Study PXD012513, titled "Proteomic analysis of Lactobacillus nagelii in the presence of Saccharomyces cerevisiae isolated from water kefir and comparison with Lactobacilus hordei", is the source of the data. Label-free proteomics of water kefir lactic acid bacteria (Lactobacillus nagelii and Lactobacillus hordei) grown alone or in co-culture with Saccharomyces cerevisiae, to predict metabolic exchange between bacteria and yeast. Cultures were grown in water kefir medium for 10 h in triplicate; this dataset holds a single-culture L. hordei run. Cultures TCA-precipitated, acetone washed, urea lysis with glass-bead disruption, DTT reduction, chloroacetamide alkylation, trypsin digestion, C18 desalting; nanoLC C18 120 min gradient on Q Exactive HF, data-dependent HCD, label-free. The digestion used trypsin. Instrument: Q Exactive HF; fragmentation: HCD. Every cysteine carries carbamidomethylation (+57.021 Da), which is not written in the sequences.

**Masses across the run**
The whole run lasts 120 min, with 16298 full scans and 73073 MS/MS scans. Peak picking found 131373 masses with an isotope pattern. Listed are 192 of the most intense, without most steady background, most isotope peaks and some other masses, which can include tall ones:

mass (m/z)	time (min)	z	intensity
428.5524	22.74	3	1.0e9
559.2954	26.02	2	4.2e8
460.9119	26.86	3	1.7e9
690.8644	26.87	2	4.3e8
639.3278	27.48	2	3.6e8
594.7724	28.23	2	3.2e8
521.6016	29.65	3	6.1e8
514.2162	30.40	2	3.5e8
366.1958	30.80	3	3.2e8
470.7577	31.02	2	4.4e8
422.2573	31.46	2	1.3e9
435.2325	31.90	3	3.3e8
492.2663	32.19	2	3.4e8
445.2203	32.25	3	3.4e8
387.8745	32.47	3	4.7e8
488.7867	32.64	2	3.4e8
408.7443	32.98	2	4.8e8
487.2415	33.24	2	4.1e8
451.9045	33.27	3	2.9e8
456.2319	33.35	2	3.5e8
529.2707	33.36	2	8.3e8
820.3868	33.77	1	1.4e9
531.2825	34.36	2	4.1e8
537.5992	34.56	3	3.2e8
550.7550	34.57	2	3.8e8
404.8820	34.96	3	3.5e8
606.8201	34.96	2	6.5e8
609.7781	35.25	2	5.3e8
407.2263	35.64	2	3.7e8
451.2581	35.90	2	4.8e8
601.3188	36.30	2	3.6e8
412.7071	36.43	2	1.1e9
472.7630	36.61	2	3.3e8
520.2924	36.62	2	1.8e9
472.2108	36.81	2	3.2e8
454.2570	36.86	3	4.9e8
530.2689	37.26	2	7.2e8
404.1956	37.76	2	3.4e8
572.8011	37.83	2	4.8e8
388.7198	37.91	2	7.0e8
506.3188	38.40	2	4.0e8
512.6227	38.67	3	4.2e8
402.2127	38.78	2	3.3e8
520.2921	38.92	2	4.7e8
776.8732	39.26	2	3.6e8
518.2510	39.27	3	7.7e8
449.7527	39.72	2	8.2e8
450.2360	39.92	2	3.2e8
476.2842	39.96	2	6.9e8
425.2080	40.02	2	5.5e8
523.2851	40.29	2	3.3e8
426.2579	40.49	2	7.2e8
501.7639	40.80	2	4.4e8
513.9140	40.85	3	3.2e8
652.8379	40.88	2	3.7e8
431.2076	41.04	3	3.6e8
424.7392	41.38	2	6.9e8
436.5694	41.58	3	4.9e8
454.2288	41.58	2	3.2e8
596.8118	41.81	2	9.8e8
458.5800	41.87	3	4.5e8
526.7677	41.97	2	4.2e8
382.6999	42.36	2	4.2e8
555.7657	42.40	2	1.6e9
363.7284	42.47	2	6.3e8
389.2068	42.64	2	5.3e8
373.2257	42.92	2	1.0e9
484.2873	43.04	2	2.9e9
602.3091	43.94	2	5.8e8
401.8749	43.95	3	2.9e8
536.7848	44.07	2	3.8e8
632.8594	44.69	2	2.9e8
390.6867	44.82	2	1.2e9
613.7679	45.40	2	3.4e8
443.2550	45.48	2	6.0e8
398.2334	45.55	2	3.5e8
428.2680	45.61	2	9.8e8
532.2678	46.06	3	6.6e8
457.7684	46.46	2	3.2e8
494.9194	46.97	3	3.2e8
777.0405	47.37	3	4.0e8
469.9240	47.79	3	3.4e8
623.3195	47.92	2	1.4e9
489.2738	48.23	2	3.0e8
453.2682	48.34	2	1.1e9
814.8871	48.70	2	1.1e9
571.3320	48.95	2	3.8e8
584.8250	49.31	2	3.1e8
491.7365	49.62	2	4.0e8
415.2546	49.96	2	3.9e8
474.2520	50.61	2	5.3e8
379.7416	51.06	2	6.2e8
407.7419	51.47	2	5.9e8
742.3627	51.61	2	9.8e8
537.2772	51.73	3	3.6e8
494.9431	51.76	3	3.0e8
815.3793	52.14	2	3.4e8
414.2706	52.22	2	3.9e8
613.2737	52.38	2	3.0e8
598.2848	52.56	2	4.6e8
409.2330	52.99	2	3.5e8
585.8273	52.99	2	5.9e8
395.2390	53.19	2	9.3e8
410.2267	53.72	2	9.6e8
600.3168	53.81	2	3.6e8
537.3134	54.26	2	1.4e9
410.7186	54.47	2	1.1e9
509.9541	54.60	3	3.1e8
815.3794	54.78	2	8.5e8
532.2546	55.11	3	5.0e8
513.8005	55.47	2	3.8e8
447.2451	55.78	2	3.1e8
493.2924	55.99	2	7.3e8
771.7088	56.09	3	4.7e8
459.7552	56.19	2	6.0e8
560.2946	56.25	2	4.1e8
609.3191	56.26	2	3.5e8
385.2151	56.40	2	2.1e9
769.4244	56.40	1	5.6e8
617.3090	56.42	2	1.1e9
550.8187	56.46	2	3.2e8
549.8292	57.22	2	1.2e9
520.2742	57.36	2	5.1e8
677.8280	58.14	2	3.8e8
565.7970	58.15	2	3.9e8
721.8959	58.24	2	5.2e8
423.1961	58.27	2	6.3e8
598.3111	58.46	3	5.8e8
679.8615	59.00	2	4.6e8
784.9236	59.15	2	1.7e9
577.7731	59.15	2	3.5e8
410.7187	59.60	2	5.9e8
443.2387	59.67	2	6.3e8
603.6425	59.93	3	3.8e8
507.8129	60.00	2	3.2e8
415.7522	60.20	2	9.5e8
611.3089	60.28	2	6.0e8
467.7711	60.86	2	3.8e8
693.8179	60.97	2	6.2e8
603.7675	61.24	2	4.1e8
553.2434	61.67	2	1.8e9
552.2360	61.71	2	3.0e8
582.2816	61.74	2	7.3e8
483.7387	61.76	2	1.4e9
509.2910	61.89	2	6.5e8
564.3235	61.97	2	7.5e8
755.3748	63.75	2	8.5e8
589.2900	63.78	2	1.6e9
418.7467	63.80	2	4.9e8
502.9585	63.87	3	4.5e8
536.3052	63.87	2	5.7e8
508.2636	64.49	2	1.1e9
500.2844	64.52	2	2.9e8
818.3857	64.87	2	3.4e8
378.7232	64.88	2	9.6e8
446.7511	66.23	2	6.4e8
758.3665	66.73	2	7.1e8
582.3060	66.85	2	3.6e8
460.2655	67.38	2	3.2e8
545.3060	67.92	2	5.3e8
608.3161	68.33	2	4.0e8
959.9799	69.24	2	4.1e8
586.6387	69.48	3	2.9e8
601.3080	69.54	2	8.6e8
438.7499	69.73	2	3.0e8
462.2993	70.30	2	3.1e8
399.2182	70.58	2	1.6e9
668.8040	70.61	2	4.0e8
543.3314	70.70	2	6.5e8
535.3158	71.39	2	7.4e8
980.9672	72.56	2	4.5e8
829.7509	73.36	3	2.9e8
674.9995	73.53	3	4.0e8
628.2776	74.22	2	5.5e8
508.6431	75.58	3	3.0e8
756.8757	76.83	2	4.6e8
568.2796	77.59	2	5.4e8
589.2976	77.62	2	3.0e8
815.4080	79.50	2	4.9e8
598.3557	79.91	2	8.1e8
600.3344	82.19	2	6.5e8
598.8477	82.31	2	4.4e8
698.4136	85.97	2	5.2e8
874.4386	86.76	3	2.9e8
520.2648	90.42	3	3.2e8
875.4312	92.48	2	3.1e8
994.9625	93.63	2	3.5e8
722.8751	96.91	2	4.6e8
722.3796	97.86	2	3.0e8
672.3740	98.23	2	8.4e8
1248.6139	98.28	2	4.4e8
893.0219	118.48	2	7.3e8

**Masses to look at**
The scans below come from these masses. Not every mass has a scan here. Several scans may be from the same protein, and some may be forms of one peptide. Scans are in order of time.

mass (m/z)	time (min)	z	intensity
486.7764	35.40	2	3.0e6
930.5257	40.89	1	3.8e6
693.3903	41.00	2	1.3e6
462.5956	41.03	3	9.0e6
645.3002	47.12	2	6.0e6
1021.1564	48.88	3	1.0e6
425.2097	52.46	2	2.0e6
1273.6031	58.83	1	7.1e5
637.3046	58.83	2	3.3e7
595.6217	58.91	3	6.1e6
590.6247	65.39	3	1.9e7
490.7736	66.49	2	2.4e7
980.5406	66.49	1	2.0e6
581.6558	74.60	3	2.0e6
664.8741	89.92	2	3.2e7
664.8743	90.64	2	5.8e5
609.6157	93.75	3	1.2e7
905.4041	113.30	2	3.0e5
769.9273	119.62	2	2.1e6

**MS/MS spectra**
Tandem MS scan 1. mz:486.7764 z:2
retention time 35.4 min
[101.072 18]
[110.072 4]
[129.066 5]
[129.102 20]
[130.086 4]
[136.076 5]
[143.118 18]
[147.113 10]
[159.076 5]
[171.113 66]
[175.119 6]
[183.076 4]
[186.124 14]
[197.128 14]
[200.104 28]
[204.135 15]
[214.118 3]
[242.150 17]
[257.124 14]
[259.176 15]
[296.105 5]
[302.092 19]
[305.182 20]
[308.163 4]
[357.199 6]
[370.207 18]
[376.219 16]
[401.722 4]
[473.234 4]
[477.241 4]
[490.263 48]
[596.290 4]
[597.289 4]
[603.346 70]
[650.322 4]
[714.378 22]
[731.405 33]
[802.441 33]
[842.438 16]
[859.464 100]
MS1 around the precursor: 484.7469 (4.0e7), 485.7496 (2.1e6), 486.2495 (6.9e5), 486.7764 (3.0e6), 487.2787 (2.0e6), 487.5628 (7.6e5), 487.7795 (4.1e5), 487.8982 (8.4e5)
Peak assignments:
- y_1 +K, 147.113
- y_2 +G, 204.135
- y_3 +T, 305.182
- y_4 +A, 376.219
- y_5 +N, 490.263
- y_6 +I, 603.346
- y_7 +Q, 731.405
- y_8 +A, 802.441
- y_8++, 401.722
- y_9 +G, 859.464
- b_2 +LG, 171.113
- b_3 +A, 242.150
- b_4 +Q, 370.207
- y_1-H2O, 129.102
- y_1-NH3, 130.086
- y_2-H2O, 186.124
- y_5-NH3, 473.234
- y_7-NH3, 714.378
- y_7-H2O++, 357.199
- y_9-NH3, 842.438
- a_2, 143.118
- int(GA), 129.066
- int(TG), 159.076
- int(AQ), 200.104
- int(GAQ), 257.124
- imm Q, 101.072
Assignment: LGAQINATGK (prob. 99%)
Source protein: Dipeptidase PepV (BSQ49_08040, A0A3Q8CKJ9, Liquorilactobacillus hordei)

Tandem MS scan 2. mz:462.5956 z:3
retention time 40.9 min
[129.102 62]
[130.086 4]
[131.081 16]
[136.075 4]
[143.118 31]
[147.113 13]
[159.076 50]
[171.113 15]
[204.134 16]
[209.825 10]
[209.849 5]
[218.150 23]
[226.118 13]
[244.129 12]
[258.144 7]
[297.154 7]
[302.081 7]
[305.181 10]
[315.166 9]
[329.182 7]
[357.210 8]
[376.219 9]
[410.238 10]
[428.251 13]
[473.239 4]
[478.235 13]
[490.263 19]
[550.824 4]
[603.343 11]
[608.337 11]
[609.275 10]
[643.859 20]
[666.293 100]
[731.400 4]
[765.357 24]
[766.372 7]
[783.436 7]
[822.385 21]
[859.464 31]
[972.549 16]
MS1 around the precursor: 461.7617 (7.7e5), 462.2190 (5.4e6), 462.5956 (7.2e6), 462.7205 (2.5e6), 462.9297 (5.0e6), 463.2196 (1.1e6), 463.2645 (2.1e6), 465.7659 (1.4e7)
Compared with scan 1, this peptide measures about 413.23 Da heavier. Shared peaks include scan 1's y_1, y_2, y_3, y_4, y_5, y_6, y_7 and y_9. Moved by the same mass, divided by the ion's charge: that scan's b_4 to 783.436 (b_8 here), y_8++ to 608.337 (y_12++ here).
Peak assignments:
- y_1 +K, 147.113
- y_2 +G, 204.134
- y_3 +T, 305.181
- y_4 +A, 376.219
- y_5 +N, 490.263
- y_6 +I, 603.343
- y_7 +Q, 731.400
- y_9 +GA, 859.464
- y_10 +L, 972.549
- y_11++ +K, 550.824
- y_12++ +D, 608.337
- y_13++ +A, 643.859
- b_2 +VA, 171.113
- b_8, 783.436
- y_1-H2O, 129.102
- y_1-NH3, 130.086
- y_5-NH3, 473.239
- a_2, 143.118
- a_3, 258.144
- int(ADKL), 428.251
Assignment: VADKLGAQINATGK (prob. 99%)
Source protein: Dipeptidase PepV (BSQ49_08040, A0A3Q8CKJ9, Liquorilactobacillus hordei)
Likely also present: TGVGMMEAK [z=2] - b_2 159.076, y_2 218.150, b_4 315.166, y_4 478.235, y_5 609.275, y_6 666.293, y_8 822.385

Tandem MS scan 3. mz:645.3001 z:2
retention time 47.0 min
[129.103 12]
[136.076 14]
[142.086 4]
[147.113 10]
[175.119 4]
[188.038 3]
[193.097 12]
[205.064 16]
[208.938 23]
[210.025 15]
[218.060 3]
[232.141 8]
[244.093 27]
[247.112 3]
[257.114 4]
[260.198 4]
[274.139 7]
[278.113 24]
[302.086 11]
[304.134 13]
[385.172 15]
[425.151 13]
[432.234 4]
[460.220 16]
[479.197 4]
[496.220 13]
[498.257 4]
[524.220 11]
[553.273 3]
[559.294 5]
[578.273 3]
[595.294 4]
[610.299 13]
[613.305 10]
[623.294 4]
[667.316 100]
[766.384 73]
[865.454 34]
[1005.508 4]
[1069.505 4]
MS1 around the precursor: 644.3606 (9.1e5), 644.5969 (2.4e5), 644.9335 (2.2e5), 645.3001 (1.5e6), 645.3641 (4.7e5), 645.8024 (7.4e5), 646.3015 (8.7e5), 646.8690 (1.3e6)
Peak assignments:
- y_1 +R, 175.119
- y_2 +G, 232.141
- y_5 +GTY, 553.273
- y_6 +G, 610.299
- y_7 +G, 667.316
- y_8 +V, 766.384
- y_9 +V, 865.454
- y_11 +GM[Oxidation], 1069.505
- b_3 +GYG, 278.113
- b_4 +M[Oxidation], 425.151
- b_5 +V, 524.220
- b_6 +V, 623.294
- y_11-CH4SO, 1005.508
- b_5-CH4SO, 460.220
- a_2, 193.097
- a_5, 496.220
- a_6, 595.294
- precursor-CH4SO++, 613.305
- int(GM[Oxidation]), 205.064
- int(M[Oxidation]V), 247.112
- int(GM[Oxidation]V), 304.134
- imm Y, 136.076
Assignment: GYGM[Oxidation]VVGGGTYGR (prob. 99%)
Source protein: Dipeptidase PepV (BSQ49_08040, A0A3Q8CKJ9, Liquorilactobacillus hordei)

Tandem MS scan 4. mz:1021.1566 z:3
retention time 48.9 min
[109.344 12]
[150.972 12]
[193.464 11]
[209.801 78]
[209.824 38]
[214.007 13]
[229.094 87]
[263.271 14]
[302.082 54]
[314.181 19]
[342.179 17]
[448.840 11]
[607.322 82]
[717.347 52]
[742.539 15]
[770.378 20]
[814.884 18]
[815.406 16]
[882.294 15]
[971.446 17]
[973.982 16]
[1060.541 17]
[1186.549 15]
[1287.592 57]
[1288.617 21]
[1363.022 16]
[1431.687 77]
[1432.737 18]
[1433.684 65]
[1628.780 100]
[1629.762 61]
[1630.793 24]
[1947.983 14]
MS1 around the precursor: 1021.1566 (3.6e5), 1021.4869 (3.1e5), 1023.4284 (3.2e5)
Peak assignments: -
Assignment: not identified

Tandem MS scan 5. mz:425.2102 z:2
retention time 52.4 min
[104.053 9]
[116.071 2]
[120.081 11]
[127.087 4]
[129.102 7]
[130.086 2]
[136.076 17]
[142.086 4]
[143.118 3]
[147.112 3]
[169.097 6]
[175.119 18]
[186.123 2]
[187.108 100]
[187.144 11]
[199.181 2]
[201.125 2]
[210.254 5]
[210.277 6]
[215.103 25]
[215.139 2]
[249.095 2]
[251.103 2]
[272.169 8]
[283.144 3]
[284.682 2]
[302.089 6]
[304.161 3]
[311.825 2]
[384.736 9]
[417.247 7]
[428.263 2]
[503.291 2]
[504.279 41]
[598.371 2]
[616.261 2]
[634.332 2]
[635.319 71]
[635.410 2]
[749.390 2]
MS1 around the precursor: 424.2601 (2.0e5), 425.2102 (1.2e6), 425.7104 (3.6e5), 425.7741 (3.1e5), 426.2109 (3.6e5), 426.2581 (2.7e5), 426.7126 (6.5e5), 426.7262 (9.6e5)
Peak assignments:
- y_1 +R, 175.119
- y_2 +E, 304.161
- y_3 +L, 417.247
- y_4 +S, 504.279
- y_5 +M, 635.319
- b_2 +DV, 215.103
- a_2, 187.108
- int(SL), 201.125
- imm M, 104.053
Assignment: DVMSLER (prob. 99%)
Source protein: Recombination protein RecR (recR, A0A3Q8CJV4, Liquorilactobacillus hordei)

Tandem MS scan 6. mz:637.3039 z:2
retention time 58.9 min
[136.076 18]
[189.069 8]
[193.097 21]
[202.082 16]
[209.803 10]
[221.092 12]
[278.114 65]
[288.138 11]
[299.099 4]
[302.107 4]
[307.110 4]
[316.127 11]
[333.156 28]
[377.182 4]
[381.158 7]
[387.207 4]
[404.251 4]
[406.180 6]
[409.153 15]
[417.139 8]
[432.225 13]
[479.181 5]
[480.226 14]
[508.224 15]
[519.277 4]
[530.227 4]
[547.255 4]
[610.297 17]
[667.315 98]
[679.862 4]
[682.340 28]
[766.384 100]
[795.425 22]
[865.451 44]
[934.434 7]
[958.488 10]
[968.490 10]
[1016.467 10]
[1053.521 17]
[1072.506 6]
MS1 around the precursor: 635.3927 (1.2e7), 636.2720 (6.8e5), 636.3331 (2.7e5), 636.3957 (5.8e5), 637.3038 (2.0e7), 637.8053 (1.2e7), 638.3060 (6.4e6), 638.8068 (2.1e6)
Compared with scan 3, this peptide measures about 15.99 Da lighter. Shared peaks include scan 3's b_3, y_6, y_7, y_8 and y_9. Moved by the same mass: that scan's b_4 to 409.153, b_5 to 508.224, y_11 to 1053.521.
Peak assignments:
- y_6, 610.297
- y_7 +G, 667.315
- y_8 +V, 766.384
- y_9 +V, 865.451
- y_11 +GM, 1053.521
- b_2 +GY, 221.092
- b_3 +G, 278.114
- b_4 +M, 409.153
- b_5 +V, 508.224
- a_2, 193.097
- a_4, 381.158
- a_5, 480.226
- int(GM), 189.069
- int(GMV), 288.138
- int(GMVV), 387.207
- imm Y, 136.076
Assignment: GYGMVVGGGTYGR (prob. 99%)
Source protein: Dipeptidase PepV (BSQ49_08040, A0A3Q8CKJ9, Liquorilactobacillus hordei)
Likely also present: SNNYIYDGSLK [z=2] - b_2 202.082, b_3 316.127, y_4 404.251, y_5 519.277, y_6 682.340, y_7 795.425, y_8 958.488

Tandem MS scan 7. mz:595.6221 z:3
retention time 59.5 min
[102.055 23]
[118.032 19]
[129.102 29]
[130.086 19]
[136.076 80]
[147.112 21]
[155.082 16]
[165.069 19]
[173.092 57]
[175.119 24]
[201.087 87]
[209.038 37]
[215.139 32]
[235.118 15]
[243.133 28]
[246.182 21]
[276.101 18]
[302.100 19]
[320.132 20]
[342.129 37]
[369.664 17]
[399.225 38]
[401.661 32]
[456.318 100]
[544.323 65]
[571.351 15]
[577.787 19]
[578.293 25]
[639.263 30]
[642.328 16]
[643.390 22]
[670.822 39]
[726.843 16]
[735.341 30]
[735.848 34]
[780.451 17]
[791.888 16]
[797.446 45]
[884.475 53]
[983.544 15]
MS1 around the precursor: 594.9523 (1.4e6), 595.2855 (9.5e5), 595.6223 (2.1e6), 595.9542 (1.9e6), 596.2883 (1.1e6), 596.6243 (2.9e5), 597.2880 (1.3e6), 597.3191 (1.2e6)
Peak assignments:
- y_1 +K, 147.112
- y_2 +V, 246.182
- y_4 +PL, 456.318
- y_5 +D, 571.351
- y_7 +PE, 797.446
- y_7++, 399.225
- y_8 +S, 884.475
- y_9 +V, 983.544
- y_11++ +HY, 642.328
- b_2 +M[Oxidation]Q, 276.101
- b_5 +EPH, 639.263
- b_5++, 320.132
- b_6++ +Y, 401.661
- y_1-H2O, 129.102
- y_1-NH3, 130.086
- int(PH), 235.118
- int(PED), 342.129
- imm E, 102.055
- imm Y, 136.076
Assignment: M[Oxidation]QEPHYVSPEDPLVK (prob. 99%)
Source protein: Dipeptidase PepV (BSQ49_08040, A0A3Q8CKJ9, Liquorilactobacillus hordei)

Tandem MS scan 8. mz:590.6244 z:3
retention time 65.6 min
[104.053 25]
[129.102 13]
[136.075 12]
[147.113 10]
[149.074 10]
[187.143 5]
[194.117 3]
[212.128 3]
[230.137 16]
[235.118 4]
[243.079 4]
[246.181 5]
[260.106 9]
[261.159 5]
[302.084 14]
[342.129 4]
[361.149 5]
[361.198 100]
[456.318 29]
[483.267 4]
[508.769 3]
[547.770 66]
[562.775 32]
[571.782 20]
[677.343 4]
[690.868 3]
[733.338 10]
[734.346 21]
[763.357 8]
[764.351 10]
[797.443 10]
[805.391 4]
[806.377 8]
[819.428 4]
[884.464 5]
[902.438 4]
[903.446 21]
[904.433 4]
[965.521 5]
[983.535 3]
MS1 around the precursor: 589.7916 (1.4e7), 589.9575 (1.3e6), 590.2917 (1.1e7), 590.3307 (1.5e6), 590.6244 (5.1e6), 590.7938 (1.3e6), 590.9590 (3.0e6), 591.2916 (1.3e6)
Peak assignments:
- y_1 +K, 147.113
- y_2 +V, 246.181
- y_4 +PL, 456.318
- y_7 +PED, 797.443
- y_8 +S, 884.464
- y_9 +V, 983.535
- y_12++ +PHY, 690.868
- y_14++ +QE, 819.428
- b_2 +MQ, 260.106
- y_1-H2O, 129.102
- y_9-H2O, 965.521
- y_9-H2O++, 483.267
- b_2-NH3, 243.079
- a_3, 361.149
- int(PED), 342.129
- imm M, 104.053
- imm Y, 136.075
Assignment: MQEPHYVSPEDPLVK at M+1 (prob. 99%)
Source protein: Dipeptidase PepV (BSQ49_08040, A0A3Q8CKJ9, Liquorilactobacillus hordei)

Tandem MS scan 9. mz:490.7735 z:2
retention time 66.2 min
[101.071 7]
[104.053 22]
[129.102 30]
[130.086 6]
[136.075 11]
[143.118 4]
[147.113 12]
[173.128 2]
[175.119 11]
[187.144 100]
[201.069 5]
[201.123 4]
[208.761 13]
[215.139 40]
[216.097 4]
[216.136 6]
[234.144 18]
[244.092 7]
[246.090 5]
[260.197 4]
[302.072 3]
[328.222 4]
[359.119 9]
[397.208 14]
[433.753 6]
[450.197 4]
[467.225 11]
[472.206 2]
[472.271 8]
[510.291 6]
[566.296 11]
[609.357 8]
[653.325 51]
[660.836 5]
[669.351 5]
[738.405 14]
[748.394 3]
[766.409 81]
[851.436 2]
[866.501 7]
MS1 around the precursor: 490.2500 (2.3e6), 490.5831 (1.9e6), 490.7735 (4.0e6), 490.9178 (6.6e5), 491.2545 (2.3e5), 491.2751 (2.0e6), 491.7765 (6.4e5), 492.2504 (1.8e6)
Peak assignments:
- y_1 +R, 175.119
- y_3 +YE, 467.225
- y_4 +V, 566.296
- y_5 +S, 653.325
- y_6 +L, 766.409
- b_2 +TL, 215.139
- b_3 +L, 328.222
- y_3-NH3, 450.197
- y_6-H2O, 748.394
- a_2, 187.144
- int(LS-CO), 173.128
- int(LS), 201.123
- imm Y, 136.075
Assignment: TLLSVYER (prob. 99%)
Source protein: Dipeptidase PepV (BSQ49_08040, A0A3Q8CKJ9, Liquorilactobacillus hordei)

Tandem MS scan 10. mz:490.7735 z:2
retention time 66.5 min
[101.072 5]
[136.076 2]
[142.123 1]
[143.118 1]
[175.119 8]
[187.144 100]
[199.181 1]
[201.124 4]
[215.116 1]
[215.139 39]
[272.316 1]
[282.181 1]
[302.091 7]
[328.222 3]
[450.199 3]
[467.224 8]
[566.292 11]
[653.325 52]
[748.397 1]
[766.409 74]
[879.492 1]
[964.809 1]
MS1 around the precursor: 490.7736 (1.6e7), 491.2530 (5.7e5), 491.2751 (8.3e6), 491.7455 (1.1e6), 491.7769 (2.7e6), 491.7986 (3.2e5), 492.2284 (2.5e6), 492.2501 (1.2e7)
The same precursor as scan 9 and at about the same time. The peaks in common include that scan's b_2, b_3, y_1, y_3, y_4, y_5 and y_6.
Peak assignments:
- y_1 +R, 175.119
- y_3 +YE, 467.224
- y_4 +V, 566.292
- y_5 +S, 653.325
- y_6 +L, 766.409
- y_7 +L, 879.492
- b_2 +TL, 215.139
- b_3 +L, 328.222
- y_3-NH3, 450.199
- y_6-H2O, 748.397
- a_2, 187.144
- int(LS), 201.124
- imm Y, 136.076
Assignment: TLLSVYER (prob. 99%)
Source protein: Dipeptidase PepV (BSQ49_08040, A0A3Q8CKJ9, Liquorilactobacillus hordei)

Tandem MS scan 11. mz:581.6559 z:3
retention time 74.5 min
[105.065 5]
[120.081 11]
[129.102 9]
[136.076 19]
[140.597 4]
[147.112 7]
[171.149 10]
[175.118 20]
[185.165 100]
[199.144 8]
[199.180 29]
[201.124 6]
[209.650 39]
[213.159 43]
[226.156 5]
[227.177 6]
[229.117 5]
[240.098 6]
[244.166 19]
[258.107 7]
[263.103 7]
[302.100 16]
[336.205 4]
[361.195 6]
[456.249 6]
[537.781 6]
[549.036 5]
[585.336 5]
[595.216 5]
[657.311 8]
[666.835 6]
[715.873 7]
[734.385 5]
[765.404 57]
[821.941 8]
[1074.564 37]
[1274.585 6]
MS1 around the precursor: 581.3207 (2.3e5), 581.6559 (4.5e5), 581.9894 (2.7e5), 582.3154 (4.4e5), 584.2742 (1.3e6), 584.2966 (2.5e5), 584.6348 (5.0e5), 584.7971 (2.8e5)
Peak assignments:
- y_1 +R, 175.118
- y_6, 734.385
- y_9 +PKD, 1074.564
- y_9++, 537.781
- y_12++ +VEQ, 715.873
- y_13++ +V, 765.404
- y_14++ +I, 821.941
- b_2 +VI, 213.159
- a_2, 185.165
- int(VV-CO), 171.149
- int(VV), 199.144
- int(SL), 201.124
- int(PK), 226.156
- int(VE), 229.117
- int(EQ-H2O), 240.098
- int(EQ), 258.107
Assignment: VIVVEQPKDVMSLER at M+1 (prob. 90%)
Source protein: Recombination protein RecR (recR, A0A3Q8CJV4, Liquorilactobacillus hordei)

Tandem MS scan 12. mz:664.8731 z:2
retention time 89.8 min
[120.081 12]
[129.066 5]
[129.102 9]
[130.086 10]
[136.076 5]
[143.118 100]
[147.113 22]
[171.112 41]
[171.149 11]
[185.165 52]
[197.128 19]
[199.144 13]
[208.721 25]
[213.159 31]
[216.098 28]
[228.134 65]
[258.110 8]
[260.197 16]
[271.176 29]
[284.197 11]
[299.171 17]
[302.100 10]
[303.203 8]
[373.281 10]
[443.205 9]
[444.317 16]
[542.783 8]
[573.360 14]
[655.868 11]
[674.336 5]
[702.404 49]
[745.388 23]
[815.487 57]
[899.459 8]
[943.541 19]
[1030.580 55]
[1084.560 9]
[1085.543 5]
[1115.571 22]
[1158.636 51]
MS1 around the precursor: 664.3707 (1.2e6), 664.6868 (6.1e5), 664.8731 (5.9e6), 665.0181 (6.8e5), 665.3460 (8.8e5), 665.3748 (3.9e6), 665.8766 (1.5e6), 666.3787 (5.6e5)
Peak assignments:
- y_1 +K, 147.113
- y_2 +I, 260.197
- y_3 +L, 373.281
- y_4 +A, 444.317
- y_5 +E, 573.360
- y_6 +E, 702.404
- y_7 +I, 815.487
- y_8 +Q, 943.541
- y_9 +S, 1030.580
- y_11 +GA, 1158.636
- b_2 +GI, 171.112
- b_3 +G, 228.134
- b_4 +A, 299.171
- y_1-H2O, 129.102
- y_1-NH3, 130.086
- a_2, 143.118
- a_4, 271.176
- precursor-H2O++, 655.868
- int(GA), 129.066
- int(SQ), 216.098
Assignment: GIGASQIEEALIK (prob. 99%)
Source protein: Dipeptidase PepV (BSQ49_08040, A0A3Q8CKJ9, Liquorilactobacillus hordei)

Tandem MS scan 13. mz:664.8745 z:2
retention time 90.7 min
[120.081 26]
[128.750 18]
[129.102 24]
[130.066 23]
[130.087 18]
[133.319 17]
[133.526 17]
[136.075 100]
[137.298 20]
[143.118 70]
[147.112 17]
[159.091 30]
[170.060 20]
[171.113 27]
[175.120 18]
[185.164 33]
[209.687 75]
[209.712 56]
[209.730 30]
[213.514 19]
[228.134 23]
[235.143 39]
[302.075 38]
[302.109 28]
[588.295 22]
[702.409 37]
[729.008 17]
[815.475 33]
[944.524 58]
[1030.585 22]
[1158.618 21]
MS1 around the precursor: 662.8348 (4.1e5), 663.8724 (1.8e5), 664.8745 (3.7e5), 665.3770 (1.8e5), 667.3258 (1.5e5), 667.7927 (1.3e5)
Same precursor as scan 12. Shared peaks include scan 12's b_2, b_3, y_1, y_6, y_7, y_9 and y_11.
Peak assignments:
- y_1 +K, 147.112
- y_6, 702.409
- y_7 +I, 815.475
- y_9 +SQ, 1030.585
- y_11 +GA, 1158.618
- b_2 +GI, 171.113
- b_3 +G, 228.134
- y_1-H2O, 129.102
- y_1-NH3, 130.087
- a_2, 143.118
Assignment: GIGASQIEEALIK (prob. 99%)
Source protein: Dipeptidase PepV (BSQ49_08040, A0A3Q8CKJ9, Liquorilactobacillus hordei)

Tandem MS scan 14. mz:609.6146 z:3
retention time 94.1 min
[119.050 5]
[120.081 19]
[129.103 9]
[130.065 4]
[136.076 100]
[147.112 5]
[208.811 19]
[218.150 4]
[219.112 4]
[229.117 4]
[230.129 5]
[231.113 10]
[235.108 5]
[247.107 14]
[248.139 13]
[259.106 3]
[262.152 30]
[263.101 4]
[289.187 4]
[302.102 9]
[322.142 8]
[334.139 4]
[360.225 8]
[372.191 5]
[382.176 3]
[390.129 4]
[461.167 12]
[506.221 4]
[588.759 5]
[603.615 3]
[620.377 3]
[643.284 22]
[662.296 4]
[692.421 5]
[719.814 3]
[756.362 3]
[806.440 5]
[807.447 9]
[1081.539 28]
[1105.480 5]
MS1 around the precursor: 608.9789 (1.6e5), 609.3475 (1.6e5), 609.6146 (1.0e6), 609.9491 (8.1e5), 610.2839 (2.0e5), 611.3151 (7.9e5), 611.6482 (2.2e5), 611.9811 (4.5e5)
Peak assignments:
- y_2 +SR, 262.152
- y_4 +ED, 506.221
- y_5 +H, 643.284
- y_5++, 322.142
- y_6 +L, 756.362
- y_9 +ADY, 1105.480
- y_10++ +A, 588.759
- y_11++ +F, 662.296
- y_12++ +D, 719.814
- b_2-NH3, 259.106
- b_3-NH3, 372.191
- a_2, 248.139
- precursor-H2O+++, 603.615
- int(FA), 219.112
- int(ID), 229.117
- int(DF-CO), 235.108
- int(DF), 263.101
- int(DFA), 334.139
- imm F, 120.081
- imm Y, 136.076
Assignment: QFIDFAADYLHEDSR (prob. 99%)
Source protein: Dipeptidase PepV (BSQ49_08040, A0A3Q8CKJ9, Liquorilactobacillus hordei)

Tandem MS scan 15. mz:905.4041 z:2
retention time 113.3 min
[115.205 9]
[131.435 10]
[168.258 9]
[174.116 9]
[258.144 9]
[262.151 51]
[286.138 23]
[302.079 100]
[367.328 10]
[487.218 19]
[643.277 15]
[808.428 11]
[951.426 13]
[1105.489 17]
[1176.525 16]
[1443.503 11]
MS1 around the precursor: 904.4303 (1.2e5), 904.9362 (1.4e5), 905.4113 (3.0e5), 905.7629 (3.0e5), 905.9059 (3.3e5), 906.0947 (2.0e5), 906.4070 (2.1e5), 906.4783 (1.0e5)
Relative to scan 14, this peptide measures about 17.03 Da lighter. The peaks in common include scan 14's y_2, y_5 and y_9.
Peak assignments:
- y_2 +SR, 262.151
- y_5 +HED, 643.277
- y_9, 1105.489
- y_10 +A, 1176.525
- b_4, 487.218
Assignment: [Gln->pyro-Glu]-QFIDFAADYLHEDSR (prob. 90%)
Source protein: Dipeptidase PepV (BSQ49_08040, A0A3Q8CKJ9, Liquorilactobacillus hordei)

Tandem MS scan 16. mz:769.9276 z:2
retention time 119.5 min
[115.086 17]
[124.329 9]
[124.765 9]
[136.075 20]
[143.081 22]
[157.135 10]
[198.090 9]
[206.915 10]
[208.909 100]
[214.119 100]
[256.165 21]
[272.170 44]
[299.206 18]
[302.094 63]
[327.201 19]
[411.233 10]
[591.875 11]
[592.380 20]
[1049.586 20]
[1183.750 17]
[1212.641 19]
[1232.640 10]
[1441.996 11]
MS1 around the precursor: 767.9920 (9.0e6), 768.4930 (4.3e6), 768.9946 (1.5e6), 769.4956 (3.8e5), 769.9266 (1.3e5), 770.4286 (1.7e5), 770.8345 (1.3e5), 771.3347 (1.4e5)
Peak assignments:
- y_9, 1049.586
- y_10 +Y, 1212.641
- b_2 +AA, 143.081
- b_3 +A, 214.119
- b_4 +I, 327.201
- a_2, 115.086
- a_4, 299.206
- int(AAI), 256.165
- imm Y, 136.075
Assignment: AAAIYAEAIYELIK (prob. 90%)
Source protein: Dipeptidase PepV (BSQ49_08040, A0A3Q8CKJ9, Liquorilactobacillus hordei)

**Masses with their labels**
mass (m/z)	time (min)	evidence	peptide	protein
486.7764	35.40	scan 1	LGAQINATGK	Dipeptidase PepV (A0A3Q8CKJ9)
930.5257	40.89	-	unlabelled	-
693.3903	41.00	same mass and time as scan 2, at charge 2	VADKLGAQINATGK	Dipeptidase PepV (A0A3Q8CKJ9)
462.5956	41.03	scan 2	VADKLGAQINATGK	Dipeptidase PepV (A0A3Q8CKJ9)
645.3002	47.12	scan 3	GYGM[Oxidation]VVGGGTYGR	Dipeptidase PepV (A0A3Q8CKJ9)
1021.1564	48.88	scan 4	unlabelled	-
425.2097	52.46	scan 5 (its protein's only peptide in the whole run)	DVMSLER	recR (rests on one peptide)
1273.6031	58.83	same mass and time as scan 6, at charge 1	GYGMVVGGGTYGR	Dipeptidase PepV (A0A3Q8CKJ9)
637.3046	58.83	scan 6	GYGMVVGGGTYGR	Dipeptidase PepV (A0A3Q8CKJ9)
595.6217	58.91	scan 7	M[Oxidation]QEPHYVSPEDPLVK	Dipeptidase PepV (A0A3Q8CKJ9)
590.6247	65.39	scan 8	MQEPHYVSPEDPLVK at M+1	Dipeptidase PepV (A0A3Q8CKJ9)
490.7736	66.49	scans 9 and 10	TLLSVYER	Dipeptidase PepV (A0A3Q8CKJ9)
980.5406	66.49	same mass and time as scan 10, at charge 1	TLLSVYER	Dipeptidase PepV (A0A3Q8CKJ9)
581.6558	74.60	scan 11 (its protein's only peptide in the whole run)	VIVVEQPKDVMSLER at M+1	recR (rests on one peptide)
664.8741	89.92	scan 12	GIGASQIEEALIK	Dipeptidase PepV (A0A3Q8CKJ9)
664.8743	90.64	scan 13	GIGASQIEEALIK	Dipeptidase PepV (A0A3Q8CKJ9)
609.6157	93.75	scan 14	QFIDFAADYLHEDSR	Dipeptidase PepV (A0A3Q8CKJ9)
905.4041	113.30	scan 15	[Gln->pyro-Glu]-QFIDFAADYLHEDSR	Dipeptidase PepV (A0A3Q8CKJ9)
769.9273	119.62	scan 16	AAAIYAEAIYELIK	Dipeptidase PepV (A0A3Q8CKJ9)

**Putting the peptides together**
- Scans 1, 2, 3, 6, 7, 8, 9, 10, 12, 13, 14, 15 and 16: 8 peptides of Dipeptidase PepV (BSQ49_08040, A0A3Q8CKJ9, Liquorilactobacillus hordei). These scans cover residues 296-310, 352-401, 407-419 and 453-466 of its 466 residues.
- Scans 5 and 11: 2 peptides of Recombination protein RecR (recR, A0A3Q8CJV4, Liquorilactobacillus hordei). These scans cover residues 82-96 of its 199 residues.